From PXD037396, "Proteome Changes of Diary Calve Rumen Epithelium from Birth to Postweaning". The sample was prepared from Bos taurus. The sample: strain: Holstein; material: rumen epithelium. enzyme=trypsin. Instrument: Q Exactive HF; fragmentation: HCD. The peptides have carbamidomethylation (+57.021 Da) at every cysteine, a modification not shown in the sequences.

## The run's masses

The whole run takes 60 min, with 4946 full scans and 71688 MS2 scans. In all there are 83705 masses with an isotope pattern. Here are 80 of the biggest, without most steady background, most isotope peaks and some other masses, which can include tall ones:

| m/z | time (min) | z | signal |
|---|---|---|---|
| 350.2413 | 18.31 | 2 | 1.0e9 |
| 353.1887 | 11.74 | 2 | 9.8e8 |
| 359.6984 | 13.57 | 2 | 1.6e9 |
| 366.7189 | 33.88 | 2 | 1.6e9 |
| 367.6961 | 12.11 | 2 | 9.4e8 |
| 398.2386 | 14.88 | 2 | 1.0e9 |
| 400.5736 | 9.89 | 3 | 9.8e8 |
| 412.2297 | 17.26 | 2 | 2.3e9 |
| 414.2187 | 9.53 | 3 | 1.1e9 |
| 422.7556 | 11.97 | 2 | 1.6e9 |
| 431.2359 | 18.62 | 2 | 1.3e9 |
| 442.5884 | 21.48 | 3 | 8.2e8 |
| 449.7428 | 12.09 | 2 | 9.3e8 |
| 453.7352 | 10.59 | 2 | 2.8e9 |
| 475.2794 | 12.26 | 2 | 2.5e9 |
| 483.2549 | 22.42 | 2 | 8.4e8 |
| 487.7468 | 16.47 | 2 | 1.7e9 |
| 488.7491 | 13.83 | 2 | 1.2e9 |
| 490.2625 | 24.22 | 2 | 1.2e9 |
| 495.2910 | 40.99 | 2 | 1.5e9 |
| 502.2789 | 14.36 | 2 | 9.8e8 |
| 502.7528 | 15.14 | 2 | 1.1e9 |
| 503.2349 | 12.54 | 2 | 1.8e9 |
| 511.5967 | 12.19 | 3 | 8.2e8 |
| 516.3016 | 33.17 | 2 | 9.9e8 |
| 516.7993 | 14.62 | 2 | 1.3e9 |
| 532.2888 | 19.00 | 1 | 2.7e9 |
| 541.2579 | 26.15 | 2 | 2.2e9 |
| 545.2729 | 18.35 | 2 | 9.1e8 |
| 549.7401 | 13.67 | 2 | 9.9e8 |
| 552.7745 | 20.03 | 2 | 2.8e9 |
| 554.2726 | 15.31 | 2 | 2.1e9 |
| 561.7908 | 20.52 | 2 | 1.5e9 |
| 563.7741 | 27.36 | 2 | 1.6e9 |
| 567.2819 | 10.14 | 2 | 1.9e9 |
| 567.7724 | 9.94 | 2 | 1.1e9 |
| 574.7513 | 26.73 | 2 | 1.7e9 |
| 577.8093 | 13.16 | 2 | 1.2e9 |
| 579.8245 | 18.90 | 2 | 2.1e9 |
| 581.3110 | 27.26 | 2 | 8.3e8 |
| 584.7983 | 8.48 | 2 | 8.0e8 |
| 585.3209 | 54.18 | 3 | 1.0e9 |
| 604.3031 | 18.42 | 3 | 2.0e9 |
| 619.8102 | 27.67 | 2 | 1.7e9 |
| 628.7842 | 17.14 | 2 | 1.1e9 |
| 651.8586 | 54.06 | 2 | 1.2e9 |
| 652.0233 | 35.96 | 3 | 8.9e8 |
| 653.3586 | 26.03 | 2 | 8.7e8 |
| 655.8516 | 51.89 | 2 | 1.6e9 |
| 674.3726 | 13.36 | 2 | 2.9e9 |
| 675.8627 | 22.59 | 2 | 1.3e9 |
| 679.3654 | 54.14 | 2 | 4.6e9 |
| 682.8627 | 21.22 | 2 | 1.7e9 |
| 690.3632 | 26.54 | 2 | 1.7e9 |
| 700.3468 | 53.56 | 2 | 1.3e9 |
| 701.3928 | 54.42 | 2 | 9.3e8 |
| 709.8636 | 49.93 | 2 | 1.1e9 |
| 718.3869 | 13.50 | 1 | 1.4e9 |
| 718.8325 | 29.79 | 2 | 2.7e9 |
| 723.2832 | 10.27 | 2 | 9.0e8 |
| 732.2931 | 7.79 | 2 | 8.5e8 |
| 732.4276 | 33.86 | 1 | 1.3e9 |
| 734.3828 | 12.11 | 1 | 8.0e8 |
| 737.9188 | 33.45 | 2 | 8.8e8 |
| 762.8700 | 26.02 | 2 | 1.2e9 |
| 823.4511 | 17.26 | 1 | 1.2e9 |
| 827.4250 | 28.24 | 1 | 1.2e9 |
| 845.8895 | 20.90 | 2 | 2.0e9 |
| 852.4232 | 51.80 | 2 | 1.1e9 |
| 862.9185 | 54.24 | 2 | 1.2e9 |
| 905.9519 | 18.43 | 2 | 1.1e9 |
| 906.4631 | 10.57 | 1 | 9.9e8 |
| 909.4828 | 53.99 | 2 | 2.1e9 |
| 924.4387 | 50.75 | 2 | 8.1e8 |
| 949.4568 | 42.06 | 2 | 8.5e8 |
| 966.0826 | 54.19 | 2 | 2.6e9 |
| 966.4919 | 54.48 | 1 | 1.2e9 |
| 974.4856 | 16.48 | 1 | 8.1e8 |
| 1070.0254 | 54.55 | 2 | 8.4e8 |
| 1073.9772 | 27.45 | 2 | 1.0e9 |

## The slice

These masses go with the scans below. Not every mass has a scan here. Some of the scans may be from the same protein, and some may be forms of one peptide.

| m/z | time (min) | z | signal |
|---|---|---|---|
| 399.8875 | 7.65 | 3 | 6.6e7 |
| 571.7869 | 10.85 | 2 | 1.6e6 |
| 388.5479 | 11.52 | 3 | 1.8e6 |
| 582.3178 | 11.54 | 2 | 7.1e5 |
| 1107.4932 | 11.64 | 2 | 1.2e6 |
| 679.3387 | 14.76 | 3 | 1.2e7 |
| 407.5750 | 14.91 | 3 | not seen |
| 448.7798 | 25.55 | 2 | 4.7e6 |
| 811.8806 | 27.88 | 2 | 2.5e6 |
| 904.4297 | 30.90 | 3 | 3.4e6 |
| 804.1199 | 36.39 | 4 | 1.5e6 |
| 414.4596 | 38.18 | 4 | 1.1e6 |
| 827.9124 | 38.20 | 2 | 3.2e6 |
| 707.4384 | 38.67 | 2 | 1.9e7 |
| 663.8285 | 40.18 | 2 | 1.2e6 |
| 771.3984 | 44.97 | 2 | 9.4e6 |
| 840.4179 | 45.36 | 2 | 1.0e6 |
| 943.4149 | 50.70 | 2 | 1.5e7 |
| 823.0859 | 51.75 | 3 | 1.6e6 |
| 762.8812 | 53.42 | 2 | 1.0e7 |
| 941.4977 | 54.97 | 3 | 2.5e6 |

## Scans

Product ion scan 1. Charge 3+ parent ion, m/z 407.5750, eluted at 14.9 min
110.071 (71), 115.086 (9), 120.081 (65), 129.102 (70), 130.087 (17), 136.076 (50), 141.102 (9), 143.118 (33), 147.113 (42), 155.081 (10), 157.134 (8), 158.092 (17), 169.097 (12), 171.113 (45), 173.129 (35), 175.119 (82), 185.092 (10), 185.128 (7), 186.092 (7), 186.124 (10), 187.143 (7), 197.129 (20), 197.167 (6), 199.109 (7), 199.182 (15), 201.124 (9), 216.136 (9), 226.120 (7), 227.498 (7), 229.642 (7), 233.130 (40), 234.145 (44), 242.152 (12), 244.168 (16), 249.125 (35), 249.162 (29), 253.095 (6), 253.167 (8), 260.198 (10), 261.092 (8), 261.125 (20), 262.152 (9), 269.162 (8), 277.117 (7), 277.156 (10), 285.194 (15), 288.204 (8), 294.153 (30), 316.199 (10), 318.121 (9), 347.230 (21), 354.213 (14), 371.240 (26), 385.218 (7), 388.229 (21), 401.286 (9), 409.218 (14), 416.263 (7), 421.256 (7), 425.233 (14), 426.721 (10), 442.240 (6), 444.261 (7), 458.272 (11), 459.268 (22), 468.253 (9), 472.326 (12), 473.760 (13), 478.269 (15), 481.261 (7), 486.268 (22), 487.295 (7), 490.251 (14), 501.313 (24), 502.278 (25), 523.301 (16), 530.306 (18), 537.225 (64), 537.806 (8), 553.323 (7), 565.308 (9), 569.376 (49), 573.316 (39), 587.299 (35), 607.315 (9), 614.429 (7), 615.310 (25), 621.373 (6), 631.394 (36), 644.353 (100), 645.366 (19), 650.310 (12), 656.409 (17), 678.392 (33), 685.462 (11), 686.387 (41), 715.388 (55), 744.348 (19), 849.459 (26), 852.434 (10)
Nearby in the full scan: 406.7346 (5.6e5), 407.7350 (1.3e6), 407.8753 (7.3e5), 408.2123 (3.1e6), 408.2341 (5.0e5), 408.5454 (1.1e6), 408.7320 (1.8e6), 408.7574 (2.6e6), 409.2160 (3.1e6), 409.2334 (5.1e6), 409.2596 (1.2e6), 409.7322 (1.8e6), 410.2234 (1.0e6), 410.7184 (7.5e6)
First choice: KIADHSPALLR
Posterior probability: 99%
Annotated peaks:
110.07	imm H
158.09	y1-NH3
175.12	y1
285.19	y5++
288.20	y2
388.23	y7-H2O++
401.29	y3
472.33	y4
481.26	y9-H2O++
537.81	y10-H2O++
565.31	b5
569.38	y5
656.41	y6

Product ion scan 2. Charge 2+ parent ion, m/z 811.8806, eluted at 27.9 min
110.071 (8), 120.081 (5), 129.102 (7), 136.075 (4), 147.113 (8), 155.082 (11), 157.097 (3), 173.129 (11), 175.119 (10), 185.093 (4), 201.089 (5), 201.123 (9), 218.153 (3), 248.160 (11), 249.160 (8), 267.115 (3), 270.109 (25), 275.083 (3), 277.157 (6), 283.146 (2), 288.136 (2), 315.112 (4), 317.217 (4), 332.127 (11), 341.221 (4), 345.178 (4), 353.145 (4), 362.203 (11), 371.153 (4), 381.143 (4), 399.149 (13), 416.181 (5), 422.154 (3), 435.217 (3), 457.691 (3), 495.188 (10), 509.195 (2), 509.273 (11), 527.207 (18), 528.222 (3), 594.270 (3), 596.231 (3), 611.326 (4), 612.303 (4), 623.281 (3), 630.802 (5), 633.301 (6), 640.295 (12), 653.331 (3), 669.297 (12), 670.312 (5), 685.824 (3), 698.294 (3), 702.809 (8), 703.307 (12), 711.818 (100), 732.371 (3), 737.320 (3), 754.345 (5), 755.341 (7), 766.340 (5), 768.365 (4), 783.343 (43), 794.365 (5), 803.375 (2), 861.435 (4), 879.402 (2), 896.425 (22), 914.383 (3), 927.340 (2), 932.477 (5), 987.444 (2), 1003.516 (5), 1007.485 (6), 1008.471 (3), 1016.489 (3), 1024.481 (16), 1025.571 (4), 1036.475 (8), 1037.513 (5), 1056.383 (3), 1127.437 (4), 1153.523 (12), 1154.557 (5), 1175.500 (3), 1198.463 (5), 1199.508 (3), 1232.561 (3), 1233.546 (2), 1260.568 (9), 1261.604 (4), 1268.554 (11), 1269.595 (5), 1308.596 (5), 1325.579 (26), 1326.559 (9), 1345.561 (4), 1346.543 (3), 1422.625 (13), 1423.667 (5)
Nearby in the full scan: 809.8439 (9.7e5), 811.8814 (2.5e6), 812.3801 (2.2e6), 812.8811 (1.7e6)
First choice: LSPGDEQINCFNTK
Posterior probability: 99%
Annotated peaks:
120.08	imm F
129.10	y1-H2O
147.11	y1
155.08	int(PG)
157.10	int(SP-CO)
173.13	a2
185.09	int(SP)
201.12	b2
248.16	y2
270.11	int(PGD)
345.18	y3-NH3
362.20	y3
399.15	int(PGDE)
509.27	y4
527.21	int(PGDEQ)
640.30	int(PGDEQI)
669.30	y5
702.81	y12-H2O++
703.31	y12-NH3++
711.82	y12++
755.34	y13++
783.34	y6
803.38	precursor-NH3++
879.40	y7-NH3
896.43	y7
1024.48	y8
1153.52	y9
1268.55	y10
1325.58	y11
1422.63	y12

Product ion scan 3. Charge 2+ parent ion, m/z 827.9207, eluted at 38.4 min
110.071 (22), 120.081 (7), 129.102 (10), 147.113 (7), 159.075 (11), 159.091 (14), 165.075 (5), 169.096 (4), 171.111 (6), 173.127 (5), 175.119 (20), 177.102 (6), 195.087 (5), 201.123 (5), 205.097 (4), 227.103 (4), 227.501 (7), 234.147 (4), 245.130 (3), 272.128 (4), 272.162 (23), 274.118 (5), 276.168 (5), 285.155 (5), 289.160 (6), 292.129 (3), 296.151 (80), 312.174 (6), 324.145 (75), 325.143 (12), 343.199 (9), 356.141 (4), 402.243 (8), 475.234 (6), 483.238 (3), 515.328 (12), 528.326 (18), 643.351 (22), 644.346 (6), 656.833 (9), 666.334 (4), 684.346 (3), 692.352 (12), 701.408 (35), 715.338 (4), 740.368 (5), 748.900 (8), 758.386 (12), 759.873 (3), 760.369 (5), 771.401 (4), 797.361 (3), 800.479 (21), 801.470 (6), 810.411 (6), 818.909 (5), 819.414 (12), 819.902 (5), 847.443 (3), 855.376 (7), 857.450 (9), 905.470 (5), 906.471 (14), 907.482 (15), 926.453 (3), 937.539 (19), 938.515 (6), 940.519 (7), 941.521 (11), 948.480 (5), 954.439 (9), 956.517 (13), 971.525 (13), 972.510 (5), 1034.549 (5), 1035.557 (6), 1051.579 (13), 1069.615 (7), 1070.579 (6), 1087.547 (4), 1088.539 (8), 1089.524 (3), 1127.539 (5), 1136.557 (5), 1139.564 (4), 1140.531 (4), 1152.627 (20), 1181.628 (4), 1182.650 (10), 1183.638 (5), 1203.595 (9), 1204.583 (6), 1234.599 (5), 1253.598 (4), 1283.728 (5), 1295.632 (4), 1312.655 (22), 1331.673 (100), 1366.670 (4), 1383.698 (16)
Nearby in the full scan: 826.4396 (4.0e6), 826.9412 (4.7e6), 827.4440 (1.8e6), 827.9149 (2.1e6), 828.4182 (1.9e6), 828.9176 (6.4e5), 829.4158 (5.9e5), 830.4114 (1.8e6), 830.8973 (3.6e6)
First choice: SALACTNHVWLLNR
Posterior probability: 90%
Annotated peaks:
110.07	imm H
159.08	b2
159.09	imm W
175.12	y1
272.16	b3
289.16	y2
343.20	b4
402.24	y3
515.33	y4
656.83	y10++
692.35	y11++
701.41	y5
740.37	y12-NH3++
748.90	y12++
800.48	y6
818.91	precursor-H2O++
819.41	precursor-NH3++
855.38	b8
926.45	a9
937.54	y7
954.44	b9
1034.55	y8-NH3
1035.56	y8-NH3 isotope
1051.58	y8
1140.53	b10
1152.63	y9
1253.60	b11
1295.63	y10-NH3
1312.66	y10
1366.67	b12
1383.70	y11

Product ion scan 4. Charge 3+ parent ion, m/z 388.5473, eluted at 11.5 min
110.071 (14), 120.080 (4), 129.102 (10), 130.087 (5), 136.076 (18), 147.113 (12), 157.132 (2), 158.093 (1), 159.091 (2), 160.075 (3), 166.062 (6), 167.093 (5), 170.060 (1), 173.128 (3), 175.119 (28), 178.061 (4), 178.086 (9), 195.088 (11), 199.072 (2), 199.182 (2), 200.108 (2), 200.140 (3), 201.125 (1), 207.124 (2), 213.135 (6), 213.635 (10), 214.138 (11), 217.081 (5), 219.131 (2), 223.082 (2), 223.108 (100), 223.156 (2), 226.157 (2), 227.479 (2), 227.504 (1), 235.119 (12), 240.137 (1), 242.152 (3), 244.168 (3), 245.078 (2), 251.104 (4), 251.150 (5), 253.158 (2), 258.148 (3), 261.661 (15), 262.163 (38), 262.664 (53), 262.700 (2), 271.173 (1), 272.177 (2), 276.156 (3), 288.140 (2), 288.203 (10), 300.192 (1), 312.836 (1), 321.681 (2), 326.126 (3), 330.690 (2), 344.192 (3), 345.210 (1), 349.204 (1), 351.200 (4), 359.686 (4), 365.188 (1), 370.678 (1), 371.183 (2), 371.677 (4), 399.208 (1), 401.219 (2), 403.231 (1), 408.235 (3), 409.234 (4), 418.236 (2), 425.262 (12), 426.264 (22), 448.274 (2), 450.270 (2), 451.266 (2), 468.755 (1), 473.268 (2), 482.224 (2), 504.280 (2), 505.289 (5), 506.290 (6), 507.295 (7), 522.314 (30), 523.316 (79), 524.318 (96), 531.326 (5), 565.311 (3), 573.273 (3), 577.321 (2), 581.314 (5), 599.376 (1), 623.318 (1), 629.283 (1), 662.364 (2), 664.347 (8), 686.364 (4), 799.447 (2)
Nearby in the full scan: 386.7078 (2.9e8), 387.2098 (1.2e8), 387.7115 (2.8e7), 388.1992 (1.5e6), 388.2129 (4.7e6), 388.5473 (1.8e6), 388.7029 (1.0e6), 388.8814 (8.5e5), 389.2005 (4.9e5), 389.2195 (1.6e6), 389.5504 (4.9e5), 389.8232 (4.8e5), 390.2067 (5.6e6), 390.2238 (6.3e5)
First choice: NLHLISSHSR
Posterior probability: 90%
Annotated peaks:
110.07	imm H
158.09	y1-NH3
175.12	y1
200.11	y3++
200.14	a2
312.84	y8+++
330.69	b6-H2O++
365.19	b3
399.21	y3
468.76	y8++
573.27	y5
686.36	y6
799.45	y7

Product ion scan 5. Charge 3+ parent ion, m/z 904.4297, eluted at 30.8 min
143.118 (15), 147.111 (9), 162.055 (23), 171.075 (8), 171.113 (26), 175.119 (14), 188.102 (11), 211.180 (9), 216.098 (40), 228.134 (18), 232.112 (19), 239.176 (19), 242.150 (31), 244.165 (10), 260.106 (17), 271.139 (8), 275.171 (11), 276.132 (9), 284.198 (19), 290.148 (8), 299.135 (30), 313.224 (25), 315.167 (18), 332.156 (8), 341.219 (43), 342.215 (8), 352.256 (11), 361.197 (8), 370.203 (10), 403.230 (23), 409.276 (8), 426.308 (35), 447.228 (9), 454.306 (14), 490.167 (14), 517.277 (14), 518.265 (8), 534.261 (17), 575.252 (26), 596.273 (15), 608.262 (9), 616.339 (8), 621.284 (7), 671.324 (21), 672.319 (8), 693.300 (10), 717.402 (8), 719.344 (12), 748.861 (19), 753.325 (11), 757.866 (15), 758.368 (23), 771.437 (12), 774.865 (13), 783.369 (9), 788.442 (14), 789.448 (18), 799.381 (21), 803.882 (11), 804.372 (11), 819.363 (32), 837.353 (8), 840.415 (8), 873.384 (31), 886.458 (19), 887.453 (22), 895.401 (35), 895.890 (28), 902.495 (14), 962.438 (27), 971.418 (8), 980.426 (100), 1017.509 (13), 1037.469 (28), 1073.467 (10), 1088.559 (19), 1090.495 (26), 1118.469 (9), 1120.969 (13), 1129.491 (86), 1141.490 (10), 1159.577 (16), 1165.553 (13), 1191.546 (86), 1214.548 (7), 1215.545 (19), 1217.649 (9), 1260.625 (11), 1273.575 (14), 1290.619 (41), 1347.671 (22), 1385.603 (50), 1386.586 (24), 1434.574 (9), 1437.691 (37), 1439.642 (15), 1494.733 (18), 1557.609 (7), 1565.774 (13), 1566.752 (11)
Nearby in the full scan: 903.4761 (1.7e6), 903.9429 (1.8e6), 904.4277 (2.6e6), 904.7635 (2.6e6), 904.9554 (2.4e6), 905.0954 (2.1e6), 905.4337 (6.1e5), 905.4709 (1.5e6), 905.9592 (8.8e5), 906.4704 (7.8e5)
First choice: GLLGLP(+15.99)GQP(+15.99)GPP(+15.99)GHP(+15.99)GPP(+15.99)GEPGM(+15.99)DGAAGK
Posterior probability: 50%
Competing matches: GLLGLP(+15.99)GQP(+15.99)GP(+15.99)PGHP(+15.99)GPP(+15.99)GEP(+15.99)GMDGAAGK (confidence 20%); something unlisted (confidence 30%)
The fragments leave the site open.
Annotated peaks for the leading candidate:
143.12	a2
147.11	y1
171.11	b2
275.17	y3
284.20	b3
299.14	int(P(+15.99)GQ)
313.22	a4
341.22	b4
403.23	y5
426.31	a5
454.31	b5
518.27	y6
608.26	y13++
693.30	y15++
753.33	y16-NH3++
819.36	y9
895.40	y19++
971.42	y21-H2O++
980.43	y21++
1118.47	y12
1120.97	y24-NH3++
1129.49	y24++
1214.55	y26++
1215.55	y13
1385.60	y15

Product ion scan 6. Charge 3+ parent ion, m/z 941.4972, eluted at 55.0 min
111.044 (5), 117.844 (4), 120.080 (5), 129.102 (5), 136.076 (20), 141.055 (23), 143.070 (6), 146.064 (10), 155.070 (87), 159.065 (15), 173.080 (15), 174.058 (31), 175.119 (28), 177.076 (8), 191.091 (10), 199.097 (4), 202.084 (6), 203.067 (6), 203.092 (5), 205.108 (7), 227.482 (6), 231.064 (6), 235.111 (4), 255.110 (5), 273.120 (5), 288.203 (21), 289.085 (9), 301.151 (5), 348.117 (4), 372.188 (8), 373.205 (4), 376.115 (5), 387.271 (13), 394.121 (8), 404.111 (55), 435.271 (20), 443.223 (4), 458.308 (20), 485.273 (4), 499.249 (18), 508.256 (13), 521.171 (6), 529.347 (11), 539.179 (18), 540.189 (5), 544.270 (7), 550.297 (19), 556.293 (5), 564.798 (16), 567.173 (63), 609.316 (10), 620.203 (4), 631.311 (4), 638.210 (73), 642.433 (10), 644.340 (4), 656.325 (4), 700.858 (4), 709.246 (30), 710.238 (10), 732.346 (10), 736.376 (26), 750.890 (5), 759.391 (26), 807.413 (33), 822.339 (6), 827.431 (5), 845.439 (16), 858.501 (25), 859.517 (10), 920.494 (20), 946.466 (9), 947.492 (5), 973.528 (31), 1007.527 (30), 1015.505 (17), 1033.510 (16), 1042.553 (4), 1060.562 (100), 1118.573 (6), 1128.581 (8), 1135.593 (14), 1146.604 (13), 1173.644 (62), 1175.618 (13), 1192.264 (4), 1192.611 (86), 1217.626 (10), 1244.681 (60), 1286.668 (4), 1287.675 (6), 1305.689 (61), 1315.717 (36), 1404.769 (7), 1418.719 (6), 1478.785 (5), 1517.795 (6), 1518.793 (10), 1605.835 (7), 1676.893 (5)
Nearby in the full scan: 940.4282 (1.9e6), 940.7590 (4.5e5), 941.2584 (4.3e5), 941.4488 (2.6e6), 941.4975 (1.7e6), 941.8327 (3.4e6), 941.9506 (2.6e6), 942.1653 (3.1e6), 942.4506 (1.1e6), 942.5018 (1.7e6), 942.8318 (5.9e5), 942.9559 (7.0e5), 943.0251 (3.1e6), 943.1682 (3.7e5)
First choice: KQDATSTITSIASNVIGQSLAWDFIR
Posterior probability: 99%
Annotated peaks:
120.08	b2-H2O++
175.12	y1
255.11	int(ASN-H2O)
273.12	int(ASN)
288.20	y2
301.15	int(SNV)
372.19	b3
373.21	int(TSIA)
435.27	y3
443.22	b4
508.26	b10-H2O++
544.27	b5
550.30	y4
564.80	b11-H2O++
609.32	b12++
631.31	b6
644.34	y11-H2O++
700.86	b14-H2O++
732.35	b7
736.38	y5
750.89	b15-NH3++
759.39	b15++
807.41	y6
827.43	b8-H2O
845.44	b8
920.49	y7
946.47	b9
1007.53	y8
1015.51	b10-H2O
1033.51	b10
1118.57	y9-NH3
1128.58	b11-H2O
1135.59	y9
1146.60	b11
1192.61	y10
1217.63	b12
1286.67	b13-H2O
1287.68	y11-H2O
1305.69	y11
1404.77	y12
1418.72	b14
1517.80	b15
1518.79	y13
1605.84	y14
1676.89	y15

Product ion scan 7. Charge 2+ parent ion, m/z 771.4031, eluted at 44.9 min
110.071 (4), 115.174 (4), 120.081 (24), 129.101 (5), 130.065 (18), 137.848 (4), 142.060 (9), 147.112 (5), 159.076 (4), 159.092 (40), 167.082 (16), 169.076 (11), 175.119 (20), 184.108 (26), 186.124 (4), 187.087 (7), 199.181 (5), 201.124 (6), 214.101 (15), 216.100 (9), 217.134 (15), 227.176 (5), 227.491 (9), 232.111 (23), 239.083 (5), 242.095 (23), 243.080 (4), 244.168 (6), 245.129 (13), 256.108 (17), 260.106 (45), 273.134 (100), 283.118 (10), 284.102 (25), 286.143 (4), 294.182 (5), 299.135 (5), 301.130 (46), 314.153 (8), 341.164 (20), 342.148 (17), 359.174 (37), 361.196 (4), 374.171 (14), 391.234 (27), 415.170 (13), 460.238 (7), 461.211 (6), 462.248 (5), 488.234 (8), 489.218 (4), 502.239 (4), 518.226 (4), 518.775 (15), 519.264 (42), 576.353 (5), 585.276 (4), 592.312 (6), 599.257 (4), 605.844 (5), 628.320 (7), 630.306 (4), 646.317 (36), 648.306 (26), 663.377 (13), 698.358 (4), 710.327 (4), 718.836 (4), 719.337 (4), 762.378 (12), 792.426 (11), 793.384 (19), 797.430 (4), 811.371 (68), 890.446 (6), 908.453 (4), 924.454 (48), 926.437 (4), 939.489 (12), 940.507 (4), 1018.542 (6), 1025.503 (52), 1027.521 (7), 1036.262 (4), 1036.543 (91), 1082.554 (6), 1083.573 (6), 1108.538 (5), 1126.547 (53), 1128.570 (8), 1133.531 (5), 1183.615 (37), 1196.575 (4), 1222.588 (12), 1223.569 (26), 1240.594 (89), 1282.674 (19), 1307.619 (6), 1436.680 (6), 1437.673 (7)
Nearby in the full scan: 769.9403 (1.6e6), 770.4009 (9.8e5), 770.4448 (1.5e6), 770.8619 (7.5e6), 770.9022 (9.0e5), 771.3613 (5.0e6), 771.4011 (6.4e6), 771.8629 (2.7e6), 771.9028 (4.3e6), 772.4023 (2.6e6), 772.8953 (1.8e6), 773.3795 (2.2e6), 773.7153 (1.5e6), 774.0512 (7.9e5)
First choice: QMVFPFESGKPFK
Posterior probability: 90%
Annotated peaks:
120.08	imm F
129.10	y1-H2O
147.11	y1
232.11	a2
242.10	b2-H2O
243.08	b2-NH3
260.11	b2
294.18	y2
341.16	b3-H2O
342.15	b3-NH3
359.17	b3
374.17	int(PFE)
391.23	y3
488.23	b4-H2O
489.22	b4-NH3
518.23	int(PFESG)
518.78	y9++
576.35	y5
585.28	b5-H2O
592.31	y10++
646.32	int(PFESGK)
663.38	y6
698.36	y12-H2O++
762.38	precursor-H2O++
792.43	y7
939.49	y8
1018.54	y9-H2O
1036.54	y9
1133.53	b10-H2O
1183.62	y10
1282.67	y11

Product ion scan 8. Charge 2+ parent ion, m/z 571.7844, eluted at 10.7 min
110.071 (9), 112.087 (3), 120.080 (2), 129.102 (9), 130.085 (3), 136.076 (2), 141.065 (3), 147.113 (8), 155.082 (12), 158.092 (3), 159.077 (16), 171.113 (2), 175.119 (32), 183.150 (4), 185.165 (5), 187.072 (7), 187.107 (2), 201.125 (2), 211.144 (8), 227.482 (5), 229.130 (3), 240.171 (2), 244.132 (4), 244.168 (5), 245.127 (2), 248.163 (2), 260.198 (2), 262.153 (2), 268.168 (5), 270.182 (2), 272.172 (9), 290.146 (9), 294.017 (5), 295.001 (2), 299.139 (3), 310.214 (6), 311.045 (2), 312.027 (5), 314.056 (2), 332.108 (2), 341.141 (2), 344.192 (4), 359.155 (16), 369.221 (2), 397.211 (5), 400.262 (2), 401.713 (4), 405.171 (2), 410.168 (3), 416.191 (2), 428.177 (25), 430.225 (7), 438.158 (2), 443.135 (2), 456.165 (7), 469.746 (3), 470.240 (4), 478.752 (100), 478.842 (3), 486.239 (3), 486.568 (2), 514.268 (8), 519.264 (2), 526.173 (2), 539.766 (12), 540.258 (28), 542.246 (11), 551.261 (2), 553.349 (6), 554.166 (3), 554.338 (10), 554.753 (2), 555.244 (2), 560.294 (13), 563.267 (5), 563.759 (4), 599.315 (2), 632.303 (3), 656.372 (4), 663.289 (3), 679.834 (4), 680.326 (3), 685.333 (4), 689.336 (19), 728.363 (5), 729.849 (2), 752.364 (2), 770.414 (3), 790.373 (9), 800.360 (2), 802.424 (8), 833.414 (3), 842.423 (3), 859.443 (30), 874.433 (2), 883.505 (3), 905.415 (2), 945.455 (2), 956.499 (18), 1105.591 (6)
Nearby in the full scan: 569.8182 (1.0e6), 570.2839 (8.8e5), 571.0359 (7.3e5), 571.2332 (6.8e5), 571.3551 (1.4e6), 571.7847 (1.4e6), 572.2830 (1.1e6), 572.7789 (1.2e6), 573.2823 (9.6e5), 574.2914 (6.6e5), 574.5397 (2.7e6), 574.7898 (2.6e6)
First choice: DAPGLECKPR
Posterior probability: 99%
Annotated peaks:
112.09	imm R-NH3
155.08	int(PG)
158.09	y1-NH3
159.08	a2
171.11	int(GL)
175.12	y1
187.07	b2
272.17	y2
341.14	b4
400.26	y3
401.71	y6++
430.23	y7++
469.75	y8-H2O++
470.24	y8-NH3++
478.75	y8++
514.27	y9++
560.29	y4
563.27	precursor-NH3++
685.33	int(PGLECK)
689.34	y5
802.42	y6
842.42	y7-NH3
859.44	y7
956.50	y8

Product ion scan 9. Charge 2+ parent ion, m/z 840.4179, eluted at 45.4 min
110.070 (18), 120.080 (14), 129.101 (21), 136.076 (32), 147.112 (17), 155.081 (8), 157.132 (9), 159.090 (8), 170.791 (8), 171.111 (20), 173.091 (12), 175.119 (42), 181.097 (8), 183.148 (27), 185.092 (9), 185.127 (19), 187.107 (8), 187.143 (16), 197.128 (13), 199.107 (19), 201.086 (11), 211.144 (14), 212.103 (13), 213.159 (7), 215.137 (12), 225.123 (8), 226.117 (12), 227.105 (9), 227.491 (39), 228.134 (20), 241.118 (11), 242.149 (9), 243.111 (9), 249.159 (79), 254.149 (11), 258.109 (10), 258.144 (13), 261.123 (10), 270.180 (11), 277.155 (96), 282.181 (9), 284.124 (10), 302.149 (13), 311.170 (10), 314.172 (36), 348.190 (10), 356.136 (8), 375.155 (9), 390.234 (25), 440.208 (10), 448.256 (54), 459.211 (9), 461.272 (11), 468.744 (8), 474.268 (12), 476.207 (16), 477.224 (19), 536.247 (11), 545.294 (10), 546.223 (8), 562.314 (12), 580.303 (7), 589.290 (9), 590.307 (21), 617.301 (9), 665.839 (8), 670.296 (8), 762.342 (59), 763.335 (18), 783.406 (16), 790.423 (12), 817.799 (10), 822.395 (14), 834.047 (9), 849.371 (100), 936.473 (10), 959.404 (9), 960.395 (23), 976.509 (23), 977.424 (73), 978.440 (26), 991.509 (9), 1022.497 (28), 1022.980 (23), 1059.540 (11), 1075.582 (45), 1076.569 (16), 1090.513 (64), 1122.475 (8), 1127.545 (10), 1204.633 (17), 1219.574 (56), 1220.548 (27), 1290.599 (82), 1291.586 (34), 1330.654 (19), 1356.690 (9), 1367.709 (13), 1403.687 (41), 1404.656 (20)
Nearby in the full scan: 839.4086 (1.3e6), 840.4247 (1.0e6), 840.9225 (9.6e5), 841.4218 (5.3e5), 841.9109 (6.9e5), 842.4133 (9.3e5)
First choice: LYLAELQSPEEMTR
Posterior probability: 99%
Annotated peaks:
136.08	imm Y
157.13	int(LA-CO)
173.09	int(AE-CO)
175.12	y1
185.09	int(SP)
185.13	int(LA)
201.09	int(AE)
242.15	int(LQ)
249.16	a2
277.16	b2
314.17	int(LAE)
348.19	int(YLA)
390.23	b3
461.27	b4
536.25	y4
590.31	b5
762.34	y6
849.37	y7
959.40	y8-H2O
960.40	y8-NH3
977.42	y8
1090.51	y9
1127.55	b10-NH3
1219.57	y10
1290.60	y11
1403.69	y12
1404.66	b12

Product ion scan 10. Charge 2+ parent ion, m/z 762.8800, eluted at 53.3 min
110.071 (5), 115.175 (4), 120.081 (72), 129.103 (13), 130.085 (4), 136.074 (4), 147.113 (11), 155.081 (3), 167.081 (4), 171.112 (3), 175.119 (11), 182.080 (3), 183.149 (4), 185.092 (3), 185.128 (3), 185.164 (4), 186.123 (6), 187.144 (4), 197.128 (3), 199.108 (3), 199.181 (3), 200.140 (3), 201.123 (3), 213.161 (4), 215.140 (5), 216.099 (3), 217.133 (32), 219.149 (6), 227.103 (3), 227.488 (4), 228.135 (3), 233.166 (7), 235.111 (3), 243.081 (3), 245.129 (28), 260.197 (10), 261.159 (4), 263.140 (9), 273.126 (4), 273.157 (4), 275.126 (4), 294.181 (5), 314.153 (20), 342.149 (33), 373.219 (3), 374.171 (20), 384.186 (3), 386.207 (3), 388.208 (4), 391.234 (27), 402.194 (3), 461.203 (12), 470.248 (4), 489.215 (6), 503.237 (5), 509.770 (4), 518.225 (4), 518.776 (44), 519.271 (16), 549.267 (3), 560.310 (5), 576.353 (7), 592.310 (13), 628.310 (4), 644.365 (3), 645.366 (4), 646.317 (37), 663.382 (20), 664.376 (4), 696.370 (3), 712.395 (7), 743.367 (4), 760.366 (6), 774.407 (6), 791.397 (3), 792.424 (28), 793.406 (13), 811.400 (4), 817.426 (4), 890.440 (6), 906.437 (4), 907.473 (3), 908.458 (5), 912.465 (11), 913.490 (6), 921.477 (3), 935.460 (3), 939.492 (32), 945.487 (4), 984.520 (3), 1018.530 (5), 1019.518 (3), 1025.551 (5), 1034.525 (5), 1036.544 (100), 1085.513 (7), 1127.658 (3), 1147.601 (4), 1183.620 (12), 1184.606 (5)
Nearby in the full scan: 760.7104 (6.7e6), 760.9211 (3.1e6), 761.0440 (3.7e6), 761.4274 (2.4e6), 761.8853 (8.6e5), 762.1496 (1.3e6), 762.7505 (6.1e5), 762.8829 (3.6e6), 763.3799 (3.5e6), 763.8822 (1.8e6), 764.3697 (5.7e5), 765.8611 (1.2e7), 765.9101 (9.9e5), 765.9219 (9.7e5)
Against scan 7, the neutral mass is about 17.05 Da lighter. The peaks in common include that scan's y5, y6, y7, y8, y9, y9++, y10 and y10++.
First choice: (-17.03)-QMVFPFESGKPFK
Posterior probability: 99%
Annotated peaks:
120.08	imm F
129.10	y1-H2O
130.09	y1-NH3
147.11	y1
186.12	int(GK)
217.13	int(FP-CO)
243.08	b2
245.13	int(FP)
273.16	int(SGK)
294.18	y2
314.15	a3
342.15	b3
374.17	int(PFE)
388.21	y7-NH3++
391.23	y3
461.20	int(PFES)
470.25	y8++
489.22	b4
509.77	y9-H2O++
518.23	int(PFESG)
518.78	y9++
576.35	y5
592.31	y10++
645.37	y6-H2O
646.32	int(PFESGK)
663.38	y6
774.41	y7-H2O
792.42	y7
921.48	y8-H2O
939.49	y8
1018.53	y9-H2O
1019.52	y9-NH3
1036.54	y9
1183.62	y10

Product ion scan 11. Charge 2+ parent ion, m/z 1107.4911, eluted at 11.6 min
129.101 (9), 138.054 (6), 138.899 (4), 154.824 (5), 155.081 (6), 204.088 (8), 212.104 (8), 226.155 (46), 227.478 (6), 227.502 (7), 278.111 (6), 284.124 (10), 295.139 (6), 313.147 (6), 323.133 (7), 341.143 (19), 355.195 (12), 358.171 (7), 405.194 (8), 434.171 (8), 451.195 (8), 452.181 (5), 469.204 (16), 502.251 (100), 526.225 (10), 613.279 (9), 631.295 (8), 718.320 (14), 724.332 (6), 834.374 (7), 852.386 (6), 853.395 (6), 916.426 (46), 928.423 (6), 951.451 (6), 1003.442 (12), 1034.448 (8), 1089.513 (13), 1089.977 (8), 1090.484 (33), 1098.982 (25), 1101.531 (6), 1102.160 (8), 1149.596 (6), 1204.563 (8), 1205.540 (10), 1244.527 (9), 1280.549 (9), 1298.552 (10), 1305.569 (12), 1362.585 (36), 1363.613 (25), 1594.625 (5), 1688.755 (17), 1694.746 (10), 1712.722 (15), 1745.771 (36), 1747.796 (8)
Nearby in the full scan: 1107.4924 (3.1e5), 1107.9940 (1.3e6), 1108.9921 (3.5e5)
First choice: GPGEQGPTQGTNSSPTSEPKEE
Posterior probability: 99%
Annotated peaks:
155.08	b2
212.10	b3
226.16	int(PK)
284.12	int(PGE)
313.15	a4
323.13	b4-H2O
341.14	b4
355.20	int(EPK)
405.19	y3
451.20	b5-H2O
452.18	b5-NH3
469.20	b5
502.25	y4
526.23	b6
613.28	y5-H2O
631.30	y5
718.32	y6
724.33	b8
834.37	b9-H2O
852.39	b9
853.40	b9 isotope
916.43	y8
928.42	y18-H2O++
1003.44	y9
1090.48	y10
1098.98	precursor-NH3++
1280.55	b14-H2O
1298.55	b14
1305.57	y12
1362.59	y13
1688.76	y16
1694.75	b18-H2O
1712.72	b18
1745.77	y17

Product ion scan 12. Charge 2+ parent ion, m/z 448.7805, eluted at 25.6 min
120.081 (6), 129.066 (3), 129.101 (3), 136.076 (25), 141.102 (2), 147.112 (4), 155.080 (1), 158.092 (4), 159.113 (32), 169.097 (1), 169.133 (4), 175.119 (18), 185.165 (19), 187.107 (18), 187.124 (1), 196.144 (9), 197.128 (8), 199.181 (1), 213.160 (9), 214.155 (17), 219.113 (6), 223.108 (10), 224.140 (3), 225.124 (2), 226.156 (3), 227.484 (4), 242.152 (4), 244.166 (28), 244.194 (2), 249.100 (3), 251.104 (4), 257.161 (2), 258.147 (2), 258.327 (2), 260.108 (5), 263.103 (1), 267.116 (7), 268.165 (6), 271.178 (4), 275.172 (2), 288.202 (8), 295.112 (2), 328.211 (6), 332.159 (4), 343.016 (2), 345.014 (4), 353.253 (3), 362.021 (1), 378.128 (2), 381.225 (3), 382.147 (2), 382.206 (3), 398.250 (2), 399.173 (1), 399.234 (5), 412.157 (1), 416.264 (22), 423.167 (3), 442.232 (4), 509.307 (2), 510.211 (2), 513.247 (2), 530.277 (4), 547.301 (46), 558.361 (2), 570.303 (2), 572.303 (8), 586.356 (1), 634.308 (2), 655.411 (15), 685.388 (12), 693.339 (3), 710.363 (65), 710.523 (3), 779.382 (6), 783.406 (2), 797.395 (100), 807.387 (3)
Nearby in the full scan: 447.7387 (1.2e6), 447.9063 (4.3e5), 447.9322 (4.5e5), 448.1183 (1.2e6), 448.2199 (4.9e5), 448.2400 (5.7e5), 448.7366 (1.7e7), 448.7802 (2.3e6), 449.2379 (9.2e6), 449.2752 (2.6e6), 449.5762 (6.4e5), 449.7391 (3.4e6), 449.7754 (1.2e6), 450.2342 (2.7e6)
First choice: QIPGLIQK
Posterior probability: 70%
Competing matches: something unlisted (confidence 30%)
Annotated peaks:
129.10	y1-H2O
147.11	y1
214.16	a2
224.14	b2-H2O
225.12	b2-NH3
242.15	b2
257.16	y2-H2O
258.15	y2-NH3
275.17	y2
328.21	y6++
509.31	b5
558.36	y5
655.41	y6

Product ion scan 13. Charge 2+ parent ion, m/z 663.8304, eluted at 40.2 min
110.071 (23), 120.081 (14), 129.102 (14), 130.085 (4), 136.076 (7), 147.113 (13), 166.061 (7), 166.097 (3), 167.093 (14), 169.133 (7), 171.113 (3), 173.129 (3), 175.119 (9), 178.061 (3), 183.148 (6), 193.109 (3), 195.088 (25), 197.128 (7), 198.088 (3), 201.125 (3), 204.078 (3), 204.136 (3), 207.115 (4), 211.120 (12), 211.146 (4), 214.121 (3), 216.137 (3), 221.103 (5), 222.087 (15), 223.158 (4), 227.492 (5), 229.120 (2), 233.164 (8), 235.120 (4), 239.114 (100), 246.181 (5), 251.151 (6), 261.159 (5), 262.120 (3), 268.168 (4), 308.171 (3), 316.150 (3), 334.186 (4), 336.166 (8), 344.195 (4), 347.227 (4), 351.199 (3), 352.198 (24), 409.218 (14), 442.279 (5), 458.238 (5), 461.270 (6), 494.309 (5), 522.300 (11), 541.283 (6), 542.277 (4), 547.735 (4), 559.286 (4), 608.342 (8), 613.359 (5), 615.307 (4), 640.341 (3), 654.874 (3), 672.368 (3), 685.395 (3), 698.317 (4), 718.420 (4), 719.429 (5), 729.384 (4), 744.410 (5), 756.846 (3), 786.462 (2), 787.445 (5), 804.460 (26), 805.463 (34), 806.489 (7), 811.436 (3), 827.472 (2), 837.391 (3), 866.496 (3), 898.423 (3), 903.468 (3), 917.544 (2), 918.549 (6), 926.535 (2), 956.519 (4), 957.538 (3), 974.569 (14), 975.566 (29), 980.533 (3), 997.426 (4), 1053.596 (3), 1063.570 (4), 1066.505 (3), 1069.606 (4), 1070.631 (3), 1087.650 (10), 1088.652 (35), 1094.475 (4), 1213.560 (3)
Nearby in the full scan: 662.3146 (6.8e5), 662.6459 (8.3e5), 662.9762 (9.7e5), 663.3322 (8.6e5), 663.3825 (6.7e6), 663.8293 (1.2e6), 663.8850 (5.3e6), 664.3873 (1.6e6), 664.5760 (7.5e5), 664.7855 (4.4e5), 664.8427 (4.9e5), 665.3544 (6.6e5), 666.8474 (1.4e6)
First choice: IFFIQACQGDK
Posterior probability: 50%
Competing matches: something unlisted (confidence 50%)
Annotated peaks:
120.08	imm F
129.10	y1-H2O
130.09	y1-NH3
147.11	y1
233.16	a2
261.16	b2
1066.51	y9
1213.56	y10
Probably co-isolated: THLGLPVFNTVK/2 at m/z 663.38, with b2 239.11, y2 246.18, y3 347.23, b3 352.20, b4 409.22, y4 461.27, b5 522.30, y5 608.34, b7 718.42, y7 804.46, y8 917.54, y9 974.57, y10 1087.65

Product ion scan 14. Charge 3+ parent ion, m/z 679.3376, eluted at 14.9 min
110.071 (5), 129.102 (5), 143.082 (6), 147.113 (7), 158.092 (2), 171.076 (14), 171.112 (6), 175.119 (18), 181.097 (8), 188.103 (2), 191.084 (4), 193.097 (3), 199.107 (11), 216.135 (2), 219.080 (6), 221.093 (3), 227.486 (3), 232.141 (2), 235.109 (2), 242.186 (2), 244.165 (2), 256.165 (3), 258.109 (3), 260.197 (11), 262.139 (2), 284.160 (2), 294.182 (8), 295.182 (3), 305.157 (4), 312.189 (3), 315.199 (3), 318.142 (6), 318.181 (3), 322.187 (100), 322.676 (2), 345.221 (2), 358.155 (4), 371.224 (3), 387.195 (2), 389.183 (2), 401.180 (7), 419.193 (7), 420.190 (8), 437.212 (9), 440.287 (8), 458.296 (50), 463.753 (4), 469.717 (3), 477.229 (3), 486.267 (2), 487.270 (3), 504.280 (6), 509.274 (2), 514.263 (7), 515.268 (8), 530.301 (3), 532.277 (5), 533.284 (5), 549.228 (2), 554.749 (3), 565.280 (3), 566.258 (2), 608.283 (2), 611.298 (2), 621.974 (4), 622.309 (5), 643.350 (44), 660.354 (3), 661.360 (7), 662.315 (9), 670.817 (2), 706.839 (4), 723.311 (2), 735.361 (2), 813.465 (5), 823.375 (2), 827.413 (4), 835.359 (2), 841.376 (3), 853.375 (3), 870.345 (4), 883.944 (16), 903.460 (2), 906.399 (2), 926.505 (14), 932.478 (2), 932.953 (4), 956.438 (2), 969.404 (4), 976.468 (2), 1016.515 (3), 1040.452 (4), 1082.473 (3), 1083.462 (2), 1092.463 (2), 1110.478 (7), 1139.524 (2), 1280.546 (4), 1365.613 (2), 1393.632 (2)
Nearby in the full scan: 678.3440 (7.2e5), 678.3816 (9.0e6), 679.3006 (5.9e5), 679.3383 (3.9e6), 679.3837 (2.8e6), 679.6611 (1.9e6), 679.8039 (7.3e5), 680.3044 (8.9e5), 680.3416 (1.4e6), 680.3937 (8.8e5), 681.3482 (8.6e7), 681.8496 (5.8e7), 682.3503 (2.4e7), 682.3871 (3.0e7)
First choice: DGPP(+15.99)GRP(+15.99)GSP(+15.99)GSP(+15.99)GLP(+15.99)GQIGR
Posterior probability: 40%
Competing matches: something unlisted (confidence 60%)
Annotated peaks:
158.09	y1-NH3
175.12	y1
232.14	y2
258.11	int(P(+15.99)GS)
284.16	int(P(+15.99)GL)
345.22	y3
463.75	y9++
530.30	y5
643.35	y6
813.47	y8
827.41	y17++
835.36	b9-H2O
853.38	b9
883.94	y18++
926.51	y9
932.48	y19++
1092.46	b12-H2O
1110.48	b12
1280.55	b14
1393.63	b15

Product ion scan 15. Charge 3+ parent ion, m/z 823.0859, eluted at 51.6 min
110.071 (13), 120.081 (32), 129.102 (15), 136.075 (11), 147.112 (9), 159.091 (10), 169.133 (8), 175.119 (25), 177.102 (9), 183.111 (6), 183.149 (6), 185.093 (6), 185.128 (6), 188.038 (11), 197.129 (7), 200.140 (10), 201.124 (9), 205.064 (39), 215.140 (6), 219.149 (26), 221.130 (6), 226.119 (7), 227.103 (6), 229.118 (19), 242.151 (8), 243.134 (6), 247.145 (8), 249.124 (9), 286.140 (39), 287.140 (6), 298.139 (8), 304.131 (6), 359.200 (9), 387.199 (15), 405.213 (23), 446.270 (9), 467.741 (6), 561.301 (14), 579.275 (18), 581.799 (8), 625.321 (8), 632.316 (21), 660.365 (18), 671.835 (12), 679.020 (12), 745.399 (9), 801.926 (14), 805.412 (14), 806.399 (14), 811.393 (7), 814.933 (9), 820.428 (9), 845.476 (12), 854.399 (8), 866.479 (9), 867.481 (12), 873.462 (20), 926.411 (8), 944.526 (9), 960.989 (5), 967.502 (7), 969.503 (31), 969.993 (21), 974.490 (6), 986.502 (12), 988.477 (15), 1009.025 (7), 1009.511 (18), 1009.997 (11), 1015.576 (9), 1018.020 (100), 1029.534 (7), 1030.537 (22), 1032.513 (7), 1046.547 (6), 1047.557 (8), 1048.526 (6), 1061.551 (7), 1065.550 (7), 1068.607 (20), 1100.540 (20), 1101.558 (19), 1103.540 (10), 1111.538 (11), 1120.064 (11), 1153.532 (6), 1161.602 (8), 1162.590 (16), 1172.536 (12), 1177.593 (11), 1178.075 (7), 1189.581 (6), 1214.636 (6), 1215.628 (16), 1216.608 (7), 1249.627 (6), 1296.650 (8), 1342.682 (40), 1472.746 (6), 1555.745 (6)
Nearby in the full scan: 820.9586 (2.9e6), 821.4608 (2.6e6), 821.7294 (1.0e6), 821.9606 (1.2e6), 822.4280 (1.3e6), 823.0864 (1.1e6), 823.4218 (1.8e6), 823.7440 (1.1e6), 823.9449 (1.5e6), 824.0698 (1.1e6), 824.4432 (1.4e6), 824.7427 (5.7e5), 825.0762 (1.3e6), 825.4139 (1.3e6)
First choice: LDGFPPGRPSLDNLDQICLPSR
Posterior probability: 99%
Annotated peaks:
120.08	imm F
175.12	y1
201.12	a2
229.12	b2
286.14	b3
359.20	y3
632.32	y5
745.40	y6
805.41	y14-H2O++
873.46	y7
960.99	y17-NH3++
969.50	y17++
988.48	y8
1009.03	y18-H2O++
1009.51	y18-NH3++
1018.02	y18++
1101.56	y9
1103.54	b20++
1111.54	y20-NH3++
1120.06	y20++
1177.59	y21++
1215.63	y10
Probably co-isolated: FVDGLMIHSGDPVNYYVDTAVR/3 at m/z 823.41, with b2 247.15, y4 446.27, y5 561.30, y6 660.37, y9 1100.54, b11 1172.54, y11 1296.65

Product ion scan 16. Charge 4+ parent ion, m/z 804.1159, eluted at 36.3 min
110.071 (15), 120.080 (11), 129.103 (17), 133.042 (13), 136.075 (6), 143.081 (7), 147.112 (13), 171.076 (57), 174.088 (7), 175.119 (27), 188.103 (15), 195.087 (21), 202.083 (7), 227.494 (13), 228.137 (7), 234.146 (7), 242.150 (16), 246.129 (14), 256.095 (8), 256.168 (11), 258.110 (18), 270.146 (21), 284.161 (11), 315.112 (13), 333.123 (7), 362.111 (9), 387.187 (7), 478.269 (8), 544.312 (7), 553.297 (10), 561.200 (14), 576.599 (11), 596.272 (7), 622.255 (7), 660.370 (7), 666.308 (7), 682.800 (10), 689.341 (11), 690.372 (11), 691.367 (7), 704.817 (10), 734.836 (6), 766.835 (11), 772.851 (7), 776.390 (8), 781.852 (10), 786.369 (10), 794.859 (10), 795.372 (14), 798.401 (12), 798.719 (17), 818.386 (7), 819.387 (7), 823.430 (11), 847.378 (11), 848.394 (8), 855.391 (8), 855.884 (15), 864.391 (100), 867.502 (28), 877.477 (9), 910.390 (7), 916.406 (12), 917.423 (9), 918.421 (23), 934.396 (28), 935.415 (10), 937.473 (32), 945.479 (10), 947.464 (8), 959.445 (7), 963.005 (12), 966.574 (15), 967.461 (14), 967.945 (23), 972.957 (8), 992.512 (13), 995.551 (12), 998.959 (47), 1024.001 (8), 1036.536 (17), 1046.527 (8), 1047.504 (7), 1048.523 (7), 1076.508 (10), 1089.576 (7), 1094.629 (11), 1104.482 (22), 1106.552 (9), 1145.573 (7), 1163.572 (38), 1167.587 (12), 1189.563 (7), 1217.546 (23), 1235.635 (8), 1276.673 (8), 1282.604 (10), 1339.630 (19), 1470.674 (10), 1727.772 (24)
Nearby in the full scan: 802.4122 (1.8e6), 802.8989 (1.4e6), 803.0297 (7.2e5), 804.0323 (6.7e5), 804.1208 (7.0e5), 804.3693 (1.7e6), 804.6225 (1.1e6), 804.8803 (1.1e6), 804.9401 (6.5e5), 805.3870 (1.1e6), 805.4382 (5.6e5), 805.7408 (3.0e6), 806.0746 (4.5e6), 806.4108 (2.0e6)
First choice: GHP(+15.99)GSP(+15.99)GPAGSP(+15.99)GLP(+15.99)GVP(+15.99)GSMGDMVNYDEIKR
Posterior probability: 70%
Competing matches: something unlisted (confidence 30%)
Annotated peaks:
110.07	imm H
136.08	imm Y
175.12	y1
195.09	b2
258.11	int(P(+15.99)GS)
270.15	int(P(+15.99)GV)
284.16	int(P(+15.99)GL)
333.12	int(GSMG)
553.30	int(P(+15.99)GLP(+15.99)GV)
561.20	int(P(+15.99)GSMGD)
576.60	y15+++
622.26	b7
660.37	y5
666.31	y18+++
734.84	b17-H2O++
823.43	y6
847.38	b10
855.39	y15-H2O++
855.88	y15-NH3++
864.39	y15++
916.41	b11-H2O
934.40	b11
937.47	y7
998.96	y18++
1036.54	y8
1104.48	b13
1167.59	y9
1189.56	a14
1217.55	b14
1282.60	y10
1339.63	y11
1470.67	y12
1727.77	y15

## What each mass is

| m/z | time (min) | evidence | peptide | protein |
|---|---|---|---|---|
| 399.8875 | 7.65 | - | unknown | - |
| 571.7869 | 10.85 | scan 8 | DAPGLECKPR | SRRT |
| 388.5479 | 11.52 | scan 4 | NLHLISSHSR | TBCD |
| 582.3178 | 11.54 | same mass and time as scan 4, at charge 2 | NLHLISSHSR | TBCD |
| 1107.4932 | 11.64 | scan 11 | GPGEQGPTQGTNSSPTSEPKEE | ECM1 |
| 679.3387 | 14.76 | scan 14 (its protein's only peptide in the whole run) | DGPP(+15.99)GRP(+15.99)GSP(+15.99)GSP(+15.99)GLP(+15.99)GQIGR (only a guess) | COL16A1, if the peptide is right (rests on one peptide) |
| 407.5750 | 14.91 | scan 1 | KIADHSPALLR | BID |
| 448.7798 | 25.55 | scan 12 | QIPGLIQK (uncertain) | ECM1, if the peptide is right |
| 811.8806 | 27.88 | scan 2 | LSPGDEQINCFNTK | ECM1 |
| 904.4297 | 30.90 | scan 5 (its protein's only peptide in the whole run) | GLLGLP(+15.99)GQP(+15.99)GPP(+15.99)GHP(+15.99)GPP(+15.99)GEPGM(+15.99)DGAAGK (only a guess) | COL16A1, if the peptide is right (rests on one peptide) |
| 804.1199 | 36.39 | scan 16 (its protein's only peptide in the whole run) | GHP(+15.99)GSP(+15.99)GPAGSP(+15.99)GLP(+15.99)GVP(+15.99)GSMGDMVNYDEIKR (uncertain) | COL16A1, if the peptide is right (rests on one peptide) |
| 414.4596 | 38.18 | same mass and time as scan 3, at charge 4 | SALACTNHVWLLNR | ANPEP |
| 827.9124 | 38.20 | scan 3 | SALACTNHVWLLNR | ANPEP |
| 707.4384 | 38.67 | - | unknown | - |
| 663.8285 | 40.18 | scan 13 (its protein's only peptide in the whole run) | IFFIQACQGDK (only a guess) | CASP8, if the peptide is right (rests on one peptide) |
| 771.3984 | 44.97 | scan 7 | QMVFPFESGKPFK | LGALS3 |
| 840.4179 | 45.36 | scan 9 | LYLAELQSPEEMTR | TBCD |
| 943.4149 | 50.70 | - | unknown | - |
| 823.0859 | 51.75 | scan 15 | LDGFPPGRPSLDNLDQICLPSR | ECM1 |
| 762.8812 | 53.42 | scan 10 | (-17.03)-QMVFPFESGKPFK | LGALS3 |
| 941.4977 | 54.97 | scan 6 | KQDATSTITSIASNVIGQSLAWDFIR | ANPEP |

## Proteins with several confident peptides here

- Scans 2, 11 and 15: 3 peptides of Extracellular matrix protein 1 (ECM1, A0ABI0P3X9). These scans cover residues 198-219, 523-536 and 553-574 of its 574 residues. Scan 12 may belong here too.
- Scans 3 and 6: 2 peptides of Aminopeptidase N (ANPEP, P79098). These scans cover residues 829-842 and 855-880 of its 965 residues.
- Scans 4 and 9: 2 peptides of Tubulin-specific chaperone D (TBCD, Q28205). These scans cover residues 720-729 and 766-779 of its 1199 residues.